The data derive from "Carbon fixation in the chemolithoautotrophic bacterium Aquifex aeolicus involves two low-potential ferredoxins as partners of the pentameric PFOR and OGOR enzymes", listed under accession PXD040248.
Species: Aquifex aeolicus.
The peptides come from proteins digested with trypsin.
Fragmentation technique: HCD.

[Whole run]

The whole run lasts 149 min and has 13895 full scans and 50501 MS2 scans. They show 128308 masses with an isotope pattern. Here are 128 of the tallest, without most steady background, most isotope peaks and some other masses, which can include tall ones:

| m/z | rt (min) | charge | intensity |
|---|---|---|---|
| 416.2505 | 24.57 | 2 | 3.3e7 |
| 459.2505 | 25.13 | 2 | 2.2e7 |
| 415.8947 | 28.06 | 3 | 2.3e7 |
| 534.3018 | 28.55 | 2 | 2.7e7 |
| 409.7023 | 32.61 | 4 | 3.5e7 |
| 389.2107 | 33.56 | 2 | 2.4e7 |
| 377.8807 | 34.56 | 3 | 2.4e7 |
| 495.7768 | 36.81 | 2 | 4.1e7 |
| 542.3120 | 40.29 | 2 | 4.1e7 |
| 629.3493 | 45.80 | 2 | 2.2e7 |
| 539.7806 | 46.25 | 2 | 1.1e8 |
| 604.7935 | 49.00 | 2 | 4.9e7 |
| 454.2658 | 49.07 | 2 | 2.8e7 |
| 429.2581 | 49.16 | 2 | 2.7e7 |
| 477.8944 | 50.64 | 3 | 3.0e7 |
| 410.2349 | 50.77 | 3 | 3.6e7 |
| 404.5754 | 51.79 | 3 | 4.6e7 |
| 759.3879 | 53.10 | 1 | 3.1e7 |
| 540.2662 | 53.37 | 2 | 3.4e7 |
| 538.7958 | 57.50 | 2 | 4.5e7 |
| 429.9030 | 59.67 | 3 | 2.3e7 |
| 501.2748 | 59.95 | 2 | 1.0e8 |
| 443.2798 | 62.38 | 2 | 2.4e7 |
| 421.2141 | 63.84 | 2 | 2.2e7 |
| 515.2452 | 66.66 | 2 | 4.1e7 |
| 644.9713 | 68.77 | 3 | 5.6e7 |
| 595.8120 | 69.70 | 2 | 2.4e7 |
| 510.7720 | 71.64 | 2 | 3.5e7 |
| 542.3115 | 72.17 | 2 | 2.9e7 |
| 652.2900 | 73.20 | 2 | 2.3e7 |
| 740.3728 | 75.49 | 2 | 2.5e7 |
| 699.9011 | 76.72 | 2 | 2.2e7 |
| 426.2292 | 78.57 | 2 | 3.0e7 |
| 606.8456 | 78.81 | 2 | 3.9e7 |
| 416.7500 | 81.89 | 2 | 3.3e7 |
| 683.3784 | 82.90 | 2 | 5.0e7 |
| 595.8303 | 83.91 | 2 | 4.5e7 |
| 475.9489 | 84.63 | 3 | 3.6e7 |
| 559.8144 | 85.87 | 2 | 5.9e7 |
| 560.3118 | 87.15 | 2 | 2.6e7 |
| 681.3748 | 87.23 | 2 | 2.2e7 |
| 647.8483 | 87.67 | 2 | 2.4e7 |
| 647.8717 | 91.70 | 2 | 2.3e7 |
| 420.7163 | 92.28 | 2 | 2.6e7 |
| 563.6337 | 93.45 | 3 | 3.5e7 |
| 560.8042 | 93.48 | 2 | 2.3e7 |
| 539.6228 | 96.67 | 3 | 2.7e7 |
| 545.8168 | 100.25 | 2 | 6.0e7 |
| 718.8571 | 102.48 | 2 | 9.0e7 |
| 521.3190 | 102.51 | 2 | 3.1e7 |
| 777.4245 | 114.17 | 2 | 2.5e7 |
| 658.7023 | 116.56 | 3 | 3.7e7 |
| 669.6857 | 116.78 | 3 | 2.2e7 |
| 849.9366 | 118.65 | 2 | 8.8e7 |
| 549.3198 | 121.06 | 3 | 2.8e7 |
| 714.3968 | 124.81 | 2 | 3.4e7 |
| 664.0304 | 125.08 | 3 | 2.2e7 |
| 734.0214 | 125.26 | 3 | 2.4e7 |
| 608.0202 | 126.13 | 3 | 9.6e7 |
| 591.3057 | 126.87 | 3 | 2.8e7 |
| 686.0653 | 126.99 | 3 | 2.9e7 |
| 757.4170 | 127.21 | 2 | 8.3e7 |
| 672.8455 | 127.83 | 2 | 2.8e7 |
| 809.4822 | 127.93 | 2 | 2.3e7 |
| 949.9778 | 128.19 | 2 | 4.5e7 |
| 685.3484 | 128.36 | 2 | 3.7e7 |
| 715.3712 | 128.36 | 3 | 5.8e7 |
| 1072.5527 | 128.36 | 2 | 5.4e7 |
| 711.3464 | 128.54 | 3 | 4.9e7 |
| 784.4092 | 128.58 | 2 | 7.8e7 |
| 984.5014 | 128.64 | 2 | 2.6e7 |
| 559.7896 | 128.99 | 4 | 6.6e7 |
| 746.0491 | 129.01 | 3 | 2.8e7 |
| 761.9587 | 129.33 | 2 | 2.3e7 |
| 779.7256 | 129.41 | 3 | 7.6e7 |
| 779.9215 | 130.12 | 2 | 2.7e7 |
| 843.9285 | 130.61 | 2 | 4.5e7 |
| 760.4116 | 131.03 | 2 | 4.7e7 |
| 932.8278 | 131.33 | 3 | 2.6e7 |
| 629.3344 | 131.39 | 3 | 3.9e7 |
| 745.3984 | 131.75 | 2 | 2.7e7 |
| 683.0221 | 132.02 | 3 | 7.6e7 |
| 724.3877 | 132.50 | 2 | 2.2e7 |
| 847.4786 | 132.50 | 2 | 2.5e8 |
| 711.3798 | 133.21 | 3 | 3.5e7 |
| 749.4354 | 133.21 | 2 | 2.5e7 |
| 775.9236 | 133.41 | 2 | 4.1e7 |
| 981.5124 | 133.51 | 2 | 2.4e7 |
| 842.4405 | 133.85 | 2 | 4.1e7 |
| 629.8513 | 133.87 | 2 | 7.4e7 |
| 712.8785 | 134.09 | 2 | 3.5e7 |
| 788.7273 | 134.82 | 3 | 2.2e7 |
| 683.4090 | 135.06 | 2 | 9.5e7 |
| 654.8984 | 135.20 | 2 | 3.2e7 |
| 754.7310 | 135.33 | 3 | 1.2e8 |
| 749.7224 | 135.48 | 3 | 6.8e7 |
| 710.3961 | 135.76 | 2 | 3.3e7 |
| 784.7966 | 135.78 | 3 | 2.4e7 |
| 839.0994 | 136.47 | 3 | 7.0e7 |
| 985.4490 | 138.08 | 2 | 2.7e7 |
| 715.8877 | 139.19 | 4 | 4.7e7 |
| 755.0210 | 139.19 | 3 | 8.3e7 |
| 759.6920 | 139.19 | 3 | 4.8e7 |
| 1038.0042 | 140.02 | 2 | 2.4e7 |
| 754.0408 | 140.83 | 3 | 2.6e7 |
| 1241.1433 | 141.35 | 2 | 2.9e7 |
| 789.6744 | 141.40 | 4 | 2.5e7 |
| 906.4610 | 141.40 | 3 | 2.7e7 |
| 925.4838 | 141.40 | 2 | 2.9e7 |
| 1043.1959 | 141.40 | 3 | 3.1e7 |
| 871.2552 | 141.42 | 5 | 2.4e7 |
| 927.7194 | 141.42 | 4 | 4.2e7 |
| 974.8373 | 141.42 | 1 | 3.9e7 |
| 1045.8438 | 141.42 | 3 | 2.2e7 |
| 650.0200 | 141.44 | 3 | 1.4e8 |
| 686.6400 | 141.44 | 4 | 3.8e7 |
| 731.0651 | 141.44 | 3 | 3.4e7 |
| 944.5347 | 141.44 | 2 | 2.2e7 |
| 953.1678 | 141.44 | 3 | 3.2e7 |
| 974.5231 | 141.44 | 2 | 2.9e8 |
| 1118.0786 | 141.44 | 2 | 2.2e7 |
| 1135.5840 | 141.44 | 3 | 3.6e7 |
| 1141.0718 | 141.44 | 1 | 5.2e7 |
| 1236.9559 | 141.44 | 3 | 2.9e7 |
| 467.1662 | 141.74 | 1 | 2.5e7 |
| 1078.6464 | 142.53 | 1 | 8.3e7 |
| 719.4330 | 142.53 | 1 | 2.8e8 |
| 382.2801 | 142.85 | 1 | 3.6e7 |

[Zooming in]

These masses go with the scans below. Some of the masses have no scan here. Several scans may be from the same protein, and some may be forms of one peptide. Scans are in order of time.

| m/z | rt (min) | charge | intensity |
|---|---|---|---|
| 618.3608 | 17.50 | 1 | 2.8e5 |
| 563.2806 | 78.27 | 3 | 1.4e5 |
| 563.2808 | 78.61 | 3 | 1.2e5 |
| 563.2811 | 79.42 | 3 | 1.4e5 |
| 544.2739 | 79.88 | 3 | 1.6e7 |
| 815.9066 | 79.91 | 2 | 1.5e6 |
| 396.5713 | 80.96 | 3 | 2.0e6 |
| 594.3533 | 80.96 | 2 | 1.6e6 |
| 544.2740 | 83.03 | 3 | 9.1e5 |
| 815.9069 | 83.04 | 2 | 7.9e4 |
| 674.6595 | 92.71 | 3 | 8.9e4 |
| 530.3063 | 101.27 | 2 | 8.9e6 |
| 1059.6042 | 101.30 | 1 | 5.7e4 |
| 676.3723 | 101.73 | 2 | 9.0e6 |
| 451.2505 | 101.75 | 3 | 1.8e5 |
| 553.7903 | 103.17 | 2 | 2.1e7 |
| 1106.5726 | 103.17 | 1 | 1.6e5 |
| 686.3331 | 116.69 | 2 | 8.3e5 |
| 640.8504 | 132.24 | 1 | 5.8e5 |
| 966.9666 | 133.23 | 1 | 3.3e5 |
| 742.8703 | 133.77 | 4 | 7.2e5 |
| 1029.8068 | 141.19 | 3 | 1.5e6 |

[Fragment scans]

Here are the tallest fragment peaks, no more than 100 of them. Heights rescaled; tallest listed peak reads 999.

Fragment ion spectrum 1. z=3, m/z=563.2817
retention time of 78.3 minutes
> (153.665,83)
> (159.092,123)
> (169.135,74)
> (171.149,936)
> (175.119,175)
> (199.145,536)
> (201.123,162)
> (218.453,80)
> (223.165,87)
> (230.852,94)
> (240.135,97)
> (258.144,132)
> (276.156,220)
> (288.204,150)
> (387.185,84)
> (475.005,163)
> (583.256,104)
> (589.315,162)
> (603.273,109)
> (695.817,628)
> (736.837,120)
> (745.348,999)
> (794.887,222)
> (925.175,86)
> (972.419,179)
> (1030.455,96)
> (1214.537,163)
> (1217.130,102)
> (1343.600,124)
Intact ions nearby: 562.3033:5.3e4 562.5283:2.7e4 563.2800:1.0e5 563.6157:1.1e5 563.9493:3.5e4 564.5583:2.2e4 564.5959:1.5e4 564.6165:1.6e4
Explained peaks:
276.156,y2
589.315,y5
695.817,y11^2
745.348,y12^2
794.887,y13^2
199.145,b2
258.144,y2-H2O
387.185,y3-H2O
736.837,y12-NH3^2
171.149,a2
159.092,imm W
Best candidate: VVVWDRDGD(+57.02)ALEEK [doubtful, 15%]; or VVVWDRD(+57.02)GDALEEK [doubtful, 10%]; or VVVWD(+57.02)RDGDALEEK [doubtful, 10%]

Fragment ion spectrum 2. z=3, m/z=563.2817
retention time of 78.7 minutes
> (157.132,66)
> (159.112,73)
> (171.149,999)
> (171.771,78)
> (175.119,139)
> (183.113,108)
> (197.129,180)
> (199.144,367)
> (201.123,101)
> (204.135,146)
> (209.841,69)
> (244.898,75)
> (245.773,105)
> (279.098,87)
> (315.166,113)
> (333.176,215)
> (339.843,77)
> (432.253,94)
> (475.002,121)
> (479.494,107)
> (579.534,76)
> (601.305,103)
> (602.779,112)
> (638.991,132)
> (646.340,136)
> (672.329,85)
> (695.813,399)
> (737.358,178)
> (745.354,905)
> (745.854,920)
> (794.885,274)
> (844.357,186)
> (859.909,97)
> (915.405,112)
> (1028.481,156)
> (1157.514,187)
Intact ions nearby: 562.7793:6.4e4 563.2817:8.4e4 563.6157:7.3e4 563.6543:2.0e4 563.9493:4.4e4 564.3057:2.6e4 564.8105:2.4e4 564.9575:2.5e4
Explained peaks:
333.176,y2
646.340,y5
602.779,y10^2
695.813,y11^2
745.354,y12^2
794.885,y13^2
199.144,b2
315.166,y2-H2O
915.405,y8-H2O
171.149,a2
745.854,y12^2 isotope
Best candidate: VVVWDRDGDALEE(+57.02)K [doubtful, 30%]; or VVVWDRDGDALEEK(+57.02) [doubtful, 10%]

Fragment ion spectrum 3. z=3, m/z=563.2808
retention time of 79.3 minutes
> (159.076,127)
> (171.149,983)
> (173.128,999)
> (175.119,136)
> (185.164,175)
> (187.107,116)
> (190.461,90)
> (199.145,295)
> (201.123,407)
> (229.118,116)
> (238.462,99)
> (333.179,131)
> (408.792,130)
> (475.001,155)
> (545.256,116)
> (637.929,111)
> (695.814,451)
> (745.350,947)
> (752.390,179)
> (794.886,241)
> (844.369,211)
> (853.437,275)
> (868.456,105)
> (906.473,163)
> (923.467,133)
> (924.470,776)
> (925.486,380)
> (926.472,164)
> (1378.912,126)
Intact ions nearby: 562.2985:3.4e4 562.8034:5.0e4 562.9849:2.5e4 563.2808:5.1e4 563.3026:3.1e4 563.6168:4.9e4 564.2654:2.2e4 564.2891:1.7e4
Explained peaks: no assignments
Best candidate: no peptide assigned

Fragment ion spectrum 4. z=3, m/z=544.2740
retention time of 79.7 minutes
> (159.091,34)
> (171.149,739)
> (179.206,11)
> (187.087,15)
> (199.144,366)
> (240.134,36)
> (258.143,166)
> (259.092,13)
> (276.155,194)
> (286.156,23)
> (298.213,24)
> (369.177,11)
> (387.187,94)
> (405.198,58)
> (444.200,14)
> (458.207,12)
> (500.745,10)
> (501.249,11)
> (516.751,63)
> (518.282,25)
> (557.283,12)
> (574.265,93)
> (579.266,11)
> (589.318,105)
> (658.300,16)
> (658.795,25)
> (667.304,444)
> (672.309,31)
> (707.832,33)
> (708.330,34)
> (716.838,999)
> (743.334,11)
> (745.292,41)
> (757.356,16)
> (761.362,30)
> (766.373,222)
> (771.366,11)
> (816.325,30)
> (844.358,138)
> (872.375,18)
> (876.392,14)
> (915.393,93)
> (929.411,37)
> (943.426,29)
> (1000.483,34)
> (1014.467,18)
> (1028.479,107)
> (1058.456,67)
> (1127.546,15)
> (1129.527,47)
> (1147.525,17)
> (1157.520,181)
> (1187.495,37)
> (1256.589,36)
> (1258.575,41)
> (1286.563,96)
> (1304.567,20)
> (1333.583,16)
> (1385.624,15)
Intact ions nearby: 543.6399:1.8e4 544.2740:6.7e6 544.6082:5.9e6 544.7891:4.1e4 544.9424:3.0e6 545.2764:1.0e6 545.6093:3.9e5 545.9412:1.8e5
Explained peaks:
276.155,y2
405.198,y3
518.282,y4
589.318,y5
761.362,y7
876.392,y8
516.751,y9^2
1147.525,y10
574.265,y10^2
667.304,y11^2
716.838,y12^2
766.373,y13^2
199.144,b2
298.213,b3
258.143,y2-H2O
387.187,y3-H2O
286.156,y5-H2O^2
658.300,y11-H2O^2
658.795,y11-NH3^2
707.832,y12-H2O^2
708.330,y12-NH3^2
171.149,a2
259.092,int(EE)
557.283,int(VWDR)
159.091,imm W
Best candidate: VVVWDRDGDALEEK [confident, 99%]

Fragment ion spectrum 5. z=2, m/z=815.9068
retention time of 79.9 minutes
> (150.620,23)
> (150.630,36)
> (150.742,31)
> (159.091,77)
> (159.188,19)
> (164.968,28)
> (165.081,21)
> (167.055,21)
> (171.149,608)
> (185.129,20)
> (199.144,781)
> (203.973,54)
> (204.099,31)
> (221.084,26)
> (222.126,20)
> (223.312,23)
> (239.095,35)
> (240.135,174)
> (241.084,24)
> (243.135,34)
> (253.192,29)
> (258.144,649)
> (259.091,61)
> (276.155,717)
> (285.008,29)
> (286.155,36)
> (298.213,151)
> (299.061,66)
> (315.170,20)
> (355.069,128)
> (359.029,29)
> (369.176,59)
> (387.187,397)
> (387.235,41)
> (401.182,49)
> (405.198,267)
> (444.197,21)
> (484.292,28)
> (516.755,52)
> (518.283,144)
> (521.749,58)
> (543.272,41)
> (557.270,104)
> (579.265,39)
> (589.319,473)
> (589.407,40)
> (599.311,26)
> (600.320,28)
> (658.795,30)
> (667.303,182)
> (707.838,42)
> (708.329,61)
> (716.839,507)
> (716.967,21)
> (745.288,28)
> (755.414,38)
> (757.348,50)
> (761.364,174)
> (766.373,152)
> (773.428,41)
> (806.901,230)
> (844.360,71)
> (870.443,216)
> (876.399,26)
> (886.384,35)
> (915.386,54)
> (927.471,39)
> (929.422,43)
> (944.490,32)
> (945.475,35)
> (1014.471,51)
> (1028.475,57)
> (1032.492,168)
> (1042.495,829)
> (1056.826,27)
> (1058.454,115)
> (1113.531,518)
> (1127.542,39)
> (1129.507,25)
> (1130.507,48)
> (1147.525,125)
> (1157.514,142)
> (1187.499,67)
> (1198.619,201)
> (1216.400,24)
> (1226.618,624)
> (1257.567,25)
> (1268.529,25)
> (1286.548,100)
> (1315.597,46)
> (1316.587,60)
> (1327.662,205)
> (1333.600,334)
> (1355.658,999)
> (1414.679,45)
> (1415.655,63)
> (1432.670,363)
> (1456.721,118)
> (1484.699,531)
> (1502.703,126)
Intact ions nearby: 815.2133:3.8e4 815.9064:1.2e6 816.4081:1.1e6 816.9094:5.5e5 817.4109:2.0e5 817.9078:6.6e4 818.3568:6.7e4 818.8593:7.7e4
Same neutral mass as scan 4, in a different charge state and at about the same time. Recurring here: scan 4's y5, y7, y8, y9^2, y10, y11^2, y12^2 and y13^2.
Explained peaks:
276.155,y2
405.198,y3
518.283,y4
589.319,y5
761.364,y7
876.399,y8
1032.492,y9
516.755,y9^2
1147.525,y10
1333.600,y11
667.303,y11^2
1432.670,y12
716.839,y12^2
766.373,y13^2
199.144,b2
298.213,b3
484.292,b4
755.414,b6
870.443,b7
927.471,b8
1042.495,b9
521.749,b9^2
1113.531,b10
557.270,b10^2
1226.618,b11
1355.658,b12
1484.699,b13
258.144,y2-H2O
387.187,y3-H2O
1129.507,y10-H2O
1315.597,y11-H2O
1316.587,y11-NH3
658.795,y11-NH3^2
1415.655,y12-NH3
707.838,y12-H2O^2
708.329,y12-NH3^2
171.149,a2
1198.619,a11
1327.662,a12
806.901,precursor-H2O^2
185.129,int(AL)
241.084,int(EE-H2O)
243.135,int(LE)
259.091,int(EE)
286.155,int(VW)
401.182,int(VWD)
159.091,imm W
Best candidate: VVVWDRDGDALEEK [confident, 99%]

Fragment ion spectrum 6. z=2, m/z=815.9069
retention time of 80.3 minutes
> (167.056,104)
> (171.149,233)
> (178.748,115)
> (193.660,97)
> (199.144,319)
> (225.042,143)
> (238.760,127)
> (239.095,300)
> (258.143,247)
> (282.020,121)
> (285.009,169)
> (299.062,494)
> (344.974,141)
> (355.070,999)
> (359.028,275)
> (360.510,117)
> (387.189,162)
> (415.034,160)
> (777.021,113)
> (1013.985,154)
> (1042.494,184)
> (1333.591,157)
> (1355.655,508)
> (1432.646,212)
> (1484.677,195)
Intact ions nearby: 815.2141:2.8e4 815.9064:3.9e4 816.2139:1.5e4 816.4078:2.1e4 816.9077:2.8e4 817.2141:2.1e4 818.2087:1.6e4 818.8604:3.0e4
The same precursor as scan 5 and at about the same time. The peaks in common include scan 5's b2, b9, b12, b13, y11 and y12.
Explained peaks:
1333.591,y11
1432.646,y12
199.144,b2
1042.494,b9
1355.655,b12
1484.677,b13
258.143,y2-H2O
387.189,y3-H2O
171.149,a2
Best candidate: VVVWDRDGDALEEK [fairly confident, 90%]

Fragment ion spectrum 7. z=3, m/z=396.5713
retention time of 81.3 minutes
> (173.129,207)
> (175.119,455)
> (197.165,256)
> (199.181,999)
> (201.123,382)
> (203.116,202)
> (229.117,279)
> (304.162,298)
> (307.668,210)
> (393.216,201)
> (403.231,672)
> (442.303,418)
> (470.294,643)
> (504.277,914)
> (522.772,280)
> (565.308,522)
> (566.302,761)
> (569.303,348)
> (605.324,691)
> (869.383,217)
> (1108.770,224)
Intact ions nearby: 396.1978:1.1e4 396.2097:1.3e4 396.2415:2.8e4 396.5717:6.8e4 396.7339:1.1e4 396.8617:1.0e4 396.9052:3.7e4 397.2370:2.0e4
Explained peaks:
175.119,y1
304.162,y2
403.231,y3
504.277,y4
605.324,y5
470.294,b4
442.303,a4
173.129,int(TV-CO)
201.123,int(TV)
229.117,int(ID)
Best candidate: KIDLLTTVER [confident, 99%]

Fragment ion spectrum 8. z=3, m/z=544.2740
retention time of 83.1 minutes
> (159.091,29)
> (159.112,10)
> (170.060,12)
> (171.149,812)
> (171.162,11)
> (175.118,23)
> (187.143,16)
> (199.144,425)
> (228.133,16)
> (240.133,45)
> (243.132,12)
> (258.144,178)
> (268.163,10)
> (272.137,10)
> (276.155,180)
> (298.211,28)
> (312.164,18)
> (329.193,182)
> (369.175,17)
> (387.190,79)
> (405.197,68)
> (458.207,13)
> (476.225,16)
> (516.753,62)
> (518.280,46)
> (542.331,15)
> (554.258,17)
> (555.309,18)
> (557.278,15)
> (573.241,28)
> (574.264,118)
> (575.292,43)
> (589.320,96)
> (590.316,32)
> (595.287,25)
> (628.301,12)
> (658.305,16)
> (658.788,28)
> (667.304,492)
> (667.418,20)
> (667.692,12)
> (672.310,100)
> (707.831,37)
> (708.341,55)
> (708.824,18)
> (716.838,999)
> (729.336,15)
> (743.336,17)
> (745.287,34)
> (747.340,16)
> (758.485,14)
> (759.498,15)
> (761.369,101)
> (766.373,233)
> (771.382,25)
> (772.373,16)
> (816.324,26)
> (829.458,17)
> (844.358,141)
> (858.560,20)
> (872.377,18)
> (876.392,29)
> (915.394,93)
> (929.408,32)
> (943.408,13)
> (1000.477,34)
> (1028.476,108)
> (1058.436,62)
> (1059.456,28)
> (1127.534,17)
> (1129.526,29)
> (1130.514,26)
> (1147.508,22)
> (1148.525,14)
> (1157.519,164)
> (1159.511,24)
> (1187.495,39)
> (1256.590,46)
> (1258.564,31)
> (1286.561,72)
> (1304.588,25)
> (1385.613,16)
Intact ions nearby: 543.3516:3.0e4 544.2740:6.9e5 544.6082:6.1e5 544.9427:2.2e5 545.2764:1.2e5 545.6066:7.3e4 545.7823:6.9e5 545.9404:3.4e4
The same precursor as scan 4, but 3 min later. Recurring here: that scan's y5, y7, y8, y9^2, y10^2, y11^2, y12^2 and y13^2.
Explained peaks:
276.155,y2
405.197,y3
518.280,y4
589.320,y5
761.369,y7
876.392,y8
516.753,y9^2
574.264,y10^2
667.304,y11^2
716.838,y12^2
766.373,y13^2
199.144,b2
298.211,b3
258.144,y2-H2O
387.190,y3-H2O
658.305,y11-H2O^2
658.788,y11-NH3^2
707.831,y12-H2O^2
171.149,a2
243.132,int(LE)
272.137,int(DR)
557.278,int(VWDR)
573.241,int(WDRD)
159.091,imm W
Best candidate: VVVWDRDGDALEEK [confident, 99%]

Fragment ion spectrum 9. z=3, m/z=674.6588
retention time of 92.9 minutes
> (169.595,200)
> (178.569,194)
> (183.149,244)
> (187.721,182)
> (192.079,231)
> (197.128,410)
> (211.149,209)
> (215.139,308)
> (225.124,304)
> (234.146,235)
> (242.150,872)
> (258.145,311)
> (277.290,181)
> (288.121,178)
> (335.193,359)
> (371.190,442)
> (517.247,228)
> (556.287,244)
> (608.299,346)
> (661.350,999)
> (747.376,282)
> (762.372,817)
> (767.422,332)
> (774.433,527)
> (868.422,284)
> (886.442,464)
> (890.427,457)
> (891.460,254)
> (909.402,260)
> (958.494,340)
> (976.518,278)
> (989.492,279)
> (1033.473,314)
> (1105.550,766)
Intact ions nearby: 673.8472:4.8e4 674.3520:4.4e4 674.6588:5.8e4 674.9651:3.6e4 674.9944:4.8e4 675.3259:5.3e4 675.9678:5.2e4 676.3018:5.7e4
Explained peaks:
234.146,y2
335.193,y3
762.372,y6
890.427,y7
989.492,y8
886.442,b9
1033.473,b10
517.247,b10^2
868.422,b9-H2O
Best candidate: GVLHTTGGYM(+15.99)VQTYYTSK [fairly confident, 90%]

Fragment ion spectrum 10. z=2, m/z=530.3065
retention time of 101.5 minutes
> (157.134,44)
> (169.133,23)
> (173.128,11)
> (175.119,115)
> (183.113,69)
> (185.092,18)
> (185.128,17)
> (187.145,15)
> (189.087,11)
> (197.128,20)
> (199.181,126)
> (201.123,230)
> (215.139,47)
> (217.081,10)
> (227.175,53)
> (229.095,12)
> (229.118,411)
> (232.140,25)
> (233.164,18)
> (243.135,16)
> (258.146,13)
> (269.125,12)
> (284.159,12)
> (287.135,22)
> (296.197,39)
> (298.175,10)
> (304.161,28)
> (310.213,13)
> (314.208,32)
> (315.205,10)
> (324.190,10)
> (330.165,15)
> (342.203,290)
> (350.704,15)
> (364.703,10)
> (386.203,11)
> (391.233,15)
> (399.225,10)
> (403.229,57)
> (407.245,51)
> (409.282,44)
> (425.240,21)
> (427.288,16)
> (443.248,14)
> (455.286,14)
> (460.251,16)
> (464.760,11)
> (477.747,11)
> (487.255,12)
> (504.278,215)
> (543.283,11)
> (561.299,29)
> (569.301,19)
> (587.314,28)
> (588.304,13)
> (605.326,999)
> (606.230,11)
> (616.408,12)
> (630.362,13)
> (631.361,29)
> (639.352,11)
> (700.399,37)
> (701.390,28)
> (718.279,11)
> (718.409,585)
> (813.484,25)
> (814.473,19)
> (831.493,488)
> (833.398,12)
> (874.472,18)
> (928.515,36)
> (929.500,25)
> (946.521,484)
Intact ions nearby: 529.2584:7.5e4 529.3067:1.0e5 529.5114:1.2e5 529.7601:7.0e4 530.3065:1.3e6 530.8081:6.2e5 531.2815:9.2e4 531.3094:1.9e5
Against scan 7, the neutral mass is about 128.09 Da lighter. Shared peaks include that scan's y1, y2, y3, y4 and y5. Moved by the same mass: scan 7's b4 to 342.203 (b3 here).
Explained peaks:
175.119,y1
304.161,y2
403.229,y3
504.278,y4
605.326,y5
718.409,y6
831.493,y7
946.521,y8
229.118,b2
342.203,b3
455.286,b4
287.135,y2-NH3
386.203,y3-NH3
487.255,y4-NH3
587.314,y5-H2O
588.304,y5-NH3
700.399,y6-H2O
350.704,y6-H2O^2
813.484,y7-H2O
814.473,y7-NH3
407.245,y7-H2O^2
928.515,y8-H2O
929.500,y8-NH3
464.760,y8-H2O^2
324.190,b3-H2O
201.123,a2
314.208,a3
427.288,a4
187.145,int(LT-CO)
197.128,int(LT-H2O)
199.181,int(LL-CO)
215.139,int(LT)
227.175,int(LL)
330.165,int(TVE)
443.248,int(DLLT)
Best candidate: IDLLTTVER [confident, 99%]

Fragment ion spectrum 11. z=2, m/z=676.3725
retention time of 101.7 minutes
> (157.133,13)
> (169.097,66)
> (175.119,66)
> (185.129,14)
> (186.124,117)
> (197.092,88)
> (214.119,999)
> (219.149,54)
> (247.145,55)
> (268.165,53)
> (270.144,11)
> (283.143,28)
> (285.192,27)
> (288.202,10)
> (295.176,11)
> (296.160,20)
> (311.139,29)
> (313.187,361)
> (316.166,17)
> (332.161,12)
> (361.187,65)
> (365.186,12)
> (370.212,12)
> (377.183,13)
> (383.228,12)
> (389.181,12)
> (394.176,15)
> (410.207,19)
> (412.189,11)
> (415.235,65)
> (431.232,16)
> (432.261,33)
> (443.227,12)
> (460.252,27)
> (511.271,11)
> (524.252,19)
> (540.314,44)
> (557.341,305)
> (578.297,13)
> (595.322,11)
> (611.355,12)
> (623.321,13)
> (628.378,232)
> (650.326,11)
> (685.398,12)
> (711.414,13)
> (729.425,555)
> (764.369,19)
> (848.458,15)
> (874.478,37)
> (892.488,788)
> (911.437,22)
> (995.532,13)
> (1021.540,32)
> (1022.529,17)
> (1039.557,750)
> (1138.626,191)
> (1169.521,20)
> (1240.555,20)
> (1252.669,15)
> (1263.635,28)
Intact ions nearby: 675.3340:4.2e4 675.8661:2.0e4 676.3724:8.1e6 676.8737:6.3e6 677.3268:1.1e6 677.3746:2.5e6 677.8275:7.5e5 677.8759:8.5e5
Explained peaks:
175.119,y1
288.202,y2
557.341,y5
628.378,y6
729.425,y7
892.488,y8
1039.557,y9
1138.626,y10
1252.669,y11
214.119,b2
313.187,b3
460.252,b4
623.321,b5
540.314,y5-NH3
611.355,y6-NH3
711.414,y7-H2O
874.478,y8-H2O
1021.540,y9-H2O
1022.529,y9-NH3
197.092,b2-NH3
295.176,b3-H2O
296.160,b3-NH3
443.227,b4-NH3
186.124,a2
285.192,a3
432.261,a4
595.322,a5
157.133,int(AI-CO)
169.097,int(AP)
185.129,int(AI)
219.149,int(VF-CO)
247.145,int(VF)
270.144,int(TAP)
283.143,int(FY-CO)
311.139,int(FY)
361.187,int(NVF)
383.228,int(PTAI)
394.176,int(FYT-H2O)
410.207,int(VFY)
412.189,int(FYT)
524.252,int(NVFY)
Best candidate: VNVFYTAPTAIR [confident, 99%]

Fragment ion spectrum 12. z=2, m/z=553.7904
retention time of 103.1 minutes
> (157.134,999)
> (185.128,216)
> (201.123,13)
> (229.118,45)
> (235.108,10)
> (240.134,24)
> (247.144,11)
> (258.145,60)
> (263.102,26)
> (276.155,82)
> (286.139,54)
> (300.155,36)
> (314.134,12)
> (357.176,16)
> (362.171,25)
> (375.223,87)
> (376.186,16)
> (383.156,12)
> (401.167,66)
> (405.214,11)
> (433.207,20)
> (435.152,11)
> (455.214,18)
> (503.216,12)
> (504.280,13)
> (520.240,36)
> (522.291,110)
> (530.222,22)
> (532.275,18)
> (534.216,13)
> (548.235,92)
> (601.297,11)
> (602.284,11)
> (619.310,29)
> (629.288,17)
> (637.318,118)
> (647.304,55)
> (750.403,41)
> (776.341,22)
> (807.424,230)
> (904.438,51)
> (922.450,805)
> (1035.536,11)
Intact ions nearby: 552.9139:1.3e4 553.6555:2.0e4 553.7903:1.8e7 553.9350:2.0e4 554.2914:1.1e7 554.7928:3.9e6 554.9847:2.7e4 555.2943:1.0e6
Explained peaks:
276.155,y2
375.223,y3
522.291,y4
637.318,y5
750.403,y6
807.424,y7
922.450,y8
1035.536,y9
185.128,b2
300.155,b3
357.176,b4
258.145,y2-H2O
504.280,y4-H2O
619.310,y5-H2O
904.438,y8-H2O
157.134,a2
201.123,int(ID-CO)
229.118,int(ID)
235.108,int(DF-CO)
247.144,int(FV)
263.102,int(DF)
286.139,int(IDG)
362.171,int(DFV)
376.186,int(LDF)
401.167,int(DGLD)
433.207,int(GLDF)
Best candidate: AIDGLDFVEK [confident, 99%]

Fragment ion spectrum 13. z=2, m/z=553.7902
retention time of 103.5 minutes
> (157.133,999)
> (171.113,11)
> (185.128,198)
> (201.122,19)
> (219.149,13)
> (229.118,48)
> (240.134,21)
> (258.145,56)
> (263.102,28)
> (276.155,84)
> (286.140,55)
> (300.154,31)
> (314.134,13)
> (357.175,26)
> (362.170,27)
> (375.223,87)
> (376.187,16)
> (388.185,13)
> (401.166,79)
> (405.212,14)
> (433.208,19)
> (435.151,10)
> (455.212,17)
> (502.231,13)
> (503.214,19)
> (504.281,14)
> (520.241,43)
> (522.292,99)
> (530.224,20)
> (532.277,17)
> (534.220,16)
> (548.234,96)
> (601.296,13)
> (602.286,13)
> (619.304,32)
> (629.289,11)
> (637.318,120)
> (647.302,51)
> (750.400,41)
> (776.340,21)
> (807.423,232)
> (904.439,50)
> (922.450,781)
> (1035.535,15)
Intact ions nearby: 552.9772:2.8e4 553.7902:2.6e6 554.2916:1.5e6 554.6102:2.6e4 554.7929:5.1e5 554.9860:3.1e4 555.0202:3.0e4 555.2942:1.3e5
The same precursor as scan 12 and at about the same time. Shared peaks include scan 12's y2, y3, y4, y5, y6, y7, y8 and y9.
Explained peaks:
276.155,y2
375.223,y3
522.292,y4
637.318,y5
750.400,y6
807.423,y7
922.450,y8
1035.535,y9
185.128,b2
300.154,b3
357.175,b4
258.145,y2-H2O
504.281,y4-H2O
619.304,y5-H2O
904.439,y8-H2O
157.133,a2
171.113,int(GL)
201.122,int(ID-CO)
229.118,int(ID)
263.102,int(DF)
286.140,int(IDG)
362.170,int(DFV)
376.187,int(LDF)
401.166,int(DGLD)
433.208,int(GLDF)
Best candidate: AIDGLDFVEK [confident, 99%]

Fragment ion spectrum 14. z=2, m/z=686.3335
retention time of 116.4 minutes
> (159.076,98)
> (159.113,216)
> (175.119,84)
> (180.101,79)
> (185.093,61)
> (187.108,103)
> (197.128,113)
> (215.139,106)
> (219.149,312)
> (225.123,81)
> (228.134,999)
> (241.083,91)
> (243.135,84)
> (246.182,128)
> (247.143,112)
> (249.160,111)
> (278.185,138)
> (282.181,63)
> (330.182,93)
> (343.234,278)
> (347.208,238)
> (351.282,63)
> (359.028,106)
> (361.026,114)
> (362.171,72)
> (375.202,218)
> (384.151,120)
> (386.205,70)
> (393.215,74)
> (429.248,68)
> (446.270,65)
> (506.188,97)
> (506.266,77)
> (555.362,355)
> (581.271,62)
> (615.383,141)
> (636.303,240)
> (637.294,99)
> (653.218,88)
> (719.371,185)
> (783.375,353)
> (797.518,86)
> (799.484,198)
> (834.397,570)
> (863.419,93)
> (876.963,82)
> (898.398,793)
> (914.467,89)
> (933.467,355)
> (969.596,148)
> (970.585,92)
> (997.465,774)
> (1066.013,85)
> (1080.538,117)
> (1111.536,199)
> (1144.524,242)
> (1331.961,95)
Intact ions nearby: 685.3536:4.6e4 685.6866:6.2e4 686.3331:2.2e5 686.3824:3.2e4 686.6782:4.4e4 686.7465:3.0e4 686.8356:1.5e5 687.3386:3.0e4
Explained peaks:
246.182,y2
393.215,y3
636.303,y5
783.375,y6
898.398,y7
997.465,y8
1144.524,y9
228.134,b3
375.202,b4
719.371,y6-CH4SO
834.397,y7-CH4SO
933.467,y8-CH4SO
1080.538,y9-CH4SO
347.208,a4
362.171,int(FVD)
506.188,int(DFNE)
Best candidate: GGLFVDFNEM(+15.99)VK [confident, 99%]

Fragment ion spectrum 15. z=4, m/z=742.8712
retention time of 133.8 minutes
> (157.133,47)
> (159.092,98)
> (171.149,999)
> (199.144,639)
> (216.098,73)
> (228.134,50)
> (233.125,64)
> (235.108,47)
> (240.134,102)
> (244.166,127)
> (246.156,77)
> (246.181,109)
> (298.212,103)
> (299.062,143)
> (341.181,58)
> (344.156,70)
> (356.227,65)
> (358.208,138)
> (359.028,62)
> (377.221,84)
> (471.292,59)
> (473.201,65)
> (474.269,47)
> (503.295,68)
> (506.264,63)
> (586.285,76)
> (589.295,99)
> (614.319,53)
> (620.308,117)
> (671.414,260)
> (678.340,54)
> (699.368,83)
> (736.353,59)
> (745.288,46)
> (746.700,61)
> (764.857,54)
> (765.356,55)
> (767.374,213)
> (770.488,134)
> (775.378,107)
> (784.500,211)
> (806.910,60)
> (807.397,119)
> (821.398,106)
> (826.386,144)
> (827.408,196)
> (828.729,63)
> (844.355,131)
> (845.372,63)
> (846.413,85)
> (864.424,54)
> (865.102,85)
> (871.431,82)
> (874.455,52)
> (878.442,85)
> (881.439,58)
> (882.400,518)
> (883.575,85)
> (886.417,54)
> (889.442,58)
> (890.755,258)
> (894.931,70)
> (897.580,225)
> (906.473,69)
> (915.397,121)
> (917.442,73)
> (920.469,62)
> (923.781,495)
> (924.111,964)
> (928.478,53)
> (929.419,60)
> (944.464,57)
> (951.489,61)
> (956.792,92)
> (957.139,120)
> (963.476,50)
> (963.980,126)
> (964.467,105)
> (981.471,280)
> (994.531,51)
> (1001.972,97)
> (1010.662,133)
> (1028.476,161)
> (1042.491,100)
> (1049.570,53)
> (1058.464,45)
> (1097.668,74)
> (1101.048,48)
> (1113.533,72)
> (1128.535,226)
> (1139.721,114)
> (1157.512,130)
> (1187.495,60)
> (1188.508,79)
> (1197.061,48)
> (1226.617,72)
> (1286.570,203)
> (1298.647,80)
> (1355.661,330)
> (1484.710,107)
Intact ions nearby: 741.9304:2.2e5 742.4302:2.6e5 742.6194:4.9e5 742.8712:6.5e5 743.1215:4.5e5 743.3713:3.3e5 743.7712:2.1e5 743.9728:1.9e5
Explained peaks:
246.181,y2
377.221,y3
506.264,y4
620.308,y5
767.374,y6
882.400,y7
981.471,y8
1128.535,y9
1298.647,y11
871.431,y15^2
963.476,y17^2
828.729,y22^3
890.755,y23^3
923.781,y24^3
956.792,y25^3
199.144,b2
298.212,b3
1042.491,b9
1113.533,b10
1226.617,b11
1355.661,b12
678.340,b12^2
1484.710,b13
806.910,b14^2
920.469,b17^2
1101.048,b20^2
821.398,b22^3
864.424,b23^3
171.149,a2
228.134,int(GGL)
356.227,int(KGGL)
159.092,imm W
924.111,y24^3 isotope
963.980,y17^2 isotope
Best candidate: VVVWDRDGDALEEKGGLFVDFNEMVK isolated at M+1 [confident, 99%]

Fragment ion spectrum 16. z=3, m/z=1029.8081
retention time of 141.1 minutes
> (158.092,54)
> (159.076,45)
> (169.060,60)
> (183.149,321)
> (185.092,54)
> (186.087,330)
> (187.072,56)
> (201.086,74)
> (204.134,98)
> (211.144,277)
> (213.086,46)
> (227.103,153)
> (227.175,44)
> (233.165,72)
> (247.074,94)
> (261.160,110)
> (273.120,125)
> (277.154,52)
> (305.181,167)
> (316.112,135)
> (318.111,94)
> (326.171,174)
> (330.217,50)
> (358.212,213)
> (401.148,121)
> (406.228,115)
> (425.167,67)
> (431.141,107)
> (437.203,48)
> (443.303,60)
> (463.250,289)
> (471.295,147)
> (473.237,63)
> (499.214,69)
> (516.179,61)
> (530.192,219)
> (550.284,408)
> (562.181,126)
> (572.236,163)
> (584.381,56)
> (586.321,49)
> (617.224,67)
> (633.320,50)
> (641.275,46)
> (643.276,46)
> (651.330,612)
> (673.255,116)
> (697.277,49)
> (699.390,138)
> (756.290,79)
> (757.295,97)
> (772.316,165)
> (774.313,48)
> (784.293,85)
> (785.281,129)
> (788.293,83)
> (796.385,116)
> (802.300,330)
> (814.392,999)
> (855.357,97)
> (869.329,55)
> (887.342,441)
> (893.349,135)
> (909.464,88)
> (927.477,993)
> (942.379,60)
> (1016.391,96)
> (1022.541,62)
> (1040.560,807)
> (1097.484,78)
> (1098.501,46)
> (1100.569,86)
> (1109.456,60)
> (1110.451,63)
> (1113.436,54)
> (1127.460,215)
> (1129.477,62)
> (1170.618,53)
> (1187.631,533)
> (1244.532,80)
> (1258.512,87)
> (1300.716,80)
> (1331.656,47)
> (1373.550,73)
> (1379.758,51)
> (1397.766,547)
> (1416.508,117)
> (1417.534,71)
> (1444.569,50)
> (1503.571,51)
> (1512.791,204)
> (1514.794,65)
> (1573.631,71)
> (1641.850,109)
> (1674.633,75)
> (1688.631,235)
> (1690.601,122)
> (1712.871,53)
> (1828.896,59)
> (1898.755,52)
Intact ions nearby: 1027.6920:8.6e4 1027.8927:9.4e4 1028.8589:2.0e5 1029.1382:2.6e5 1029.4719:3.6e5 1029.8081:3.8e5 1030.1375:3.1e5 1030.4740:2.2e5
Explained peaks:
204.134,y2
305.181,y3
406.228,y4
463.250,y5
550.284,y6
651.330,y7
326.171,y7^2
814.392,y8
927.477,y9
1040.560,y10
1187.631,y11
1300.716,y12
1397.766,y13
699.390,y13^2
1512.791,y14
1641.850,y15
1712.871,y16
186.087,b2
273.120,b3
499.214,b5
788.293,b7
633.320,y7-H2O
796.385,y8-H2O
909.464,y9-H2O
1022.541,y10-H2O
1379.758,y13-H2O
169.060,b2-NH3
158.092,a2
159.076,int(AS)
183.149,int(PL-CO)
185.092,int(SP)
187.072,int(DA)
201.086,int(AE)
211.144,int(PL)
213.086,int(DP)
227.103,int(PE)
227.175,int(IL)
233.165,int(LF-CO)
261.160,int(LF)
277.154,int(LY)
316.112,int(DAE)
358.212,int(PLF)
431.141,int(DAED)
471.295,int(PLFI)
473.237,int(DPLF)
516.179,int(PEC(+57.02)E)
584.381,int(PLFIL)
Best candidate: NASPEC(+57.02)EPEVM(+15.99)DAEDPLFILYTSGTTGK [fairly confident, 90%]

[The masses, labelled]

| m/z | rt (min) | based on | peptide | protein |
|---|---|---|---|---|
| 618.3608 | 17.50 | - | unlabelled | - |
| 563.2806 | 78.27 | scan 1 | VVVWDRDGD(+57.02)ALEEK (only a guess) | acs, if the peptide is right |
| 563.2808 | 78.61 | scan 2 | VVVWDRDGDALEE(+57.02)K (only a guess) | acs, if the peptide is right |
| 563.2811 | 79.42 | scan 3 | unlabelled | - |
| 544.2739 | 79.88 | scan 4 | VVVWDRDGDALEEK | acs |
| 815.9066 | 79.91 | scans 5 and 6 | VVVWDRDGDALEEK | acs |
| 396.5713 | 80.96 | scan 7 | KIDLLTTVER | acs |
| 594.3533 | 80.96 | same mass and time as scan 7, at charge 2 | KIDLLTTVER | acs |
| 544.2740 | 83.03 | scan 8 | VVVWDRDGDALEEK | acs |
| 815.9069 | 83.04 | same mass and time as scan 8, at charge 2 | VVVWDRDGDALEEK | acs |
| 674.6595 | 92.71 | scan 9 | GVLHTTGGYM(+15.99)VQTYYTSK | acs |
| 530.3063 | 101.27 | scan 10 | IDLLTTVER | acs |
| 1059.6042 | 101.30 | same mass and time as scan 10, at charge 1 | IDLLTTVER | acs |
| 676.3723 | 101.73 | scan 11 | VNVFYTAPTAIR | acs |
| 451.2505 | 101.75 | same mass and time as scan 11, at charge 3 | VNVFYTAPTAIR | acs |
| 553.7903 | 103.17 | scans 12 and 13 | AIDGLDFVEK | acs |
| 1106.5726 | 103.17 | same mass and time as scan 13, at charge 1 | AIDGLDFVEK | acs |
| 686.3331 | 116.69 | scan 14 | GGLFVDFNEM(+15.99)VK | acs |
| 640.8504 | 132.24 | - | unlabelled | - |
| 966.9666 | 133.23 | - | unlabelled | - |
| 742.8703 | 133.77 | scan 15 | VVVWDRDGDALEEKGGLFVDFNEMVK isolated at M+1 | acs |
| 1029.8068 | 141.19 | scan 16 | NASPEC(+57.02)EPEVM(+15.99)DAEDPLFILYTSGTTGK | acs |

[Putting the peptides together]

- Scans 4, 5, 6, 7, 8, 9, 10, 11, 12, 13, 14, 15 and 16: 9 peptides of Propionate--CoA ligase (acs, O67872). These scans cover residues 198-271, 274-291 and 352-363 of its 510 residues. Scans 1 and 2 may belong here too.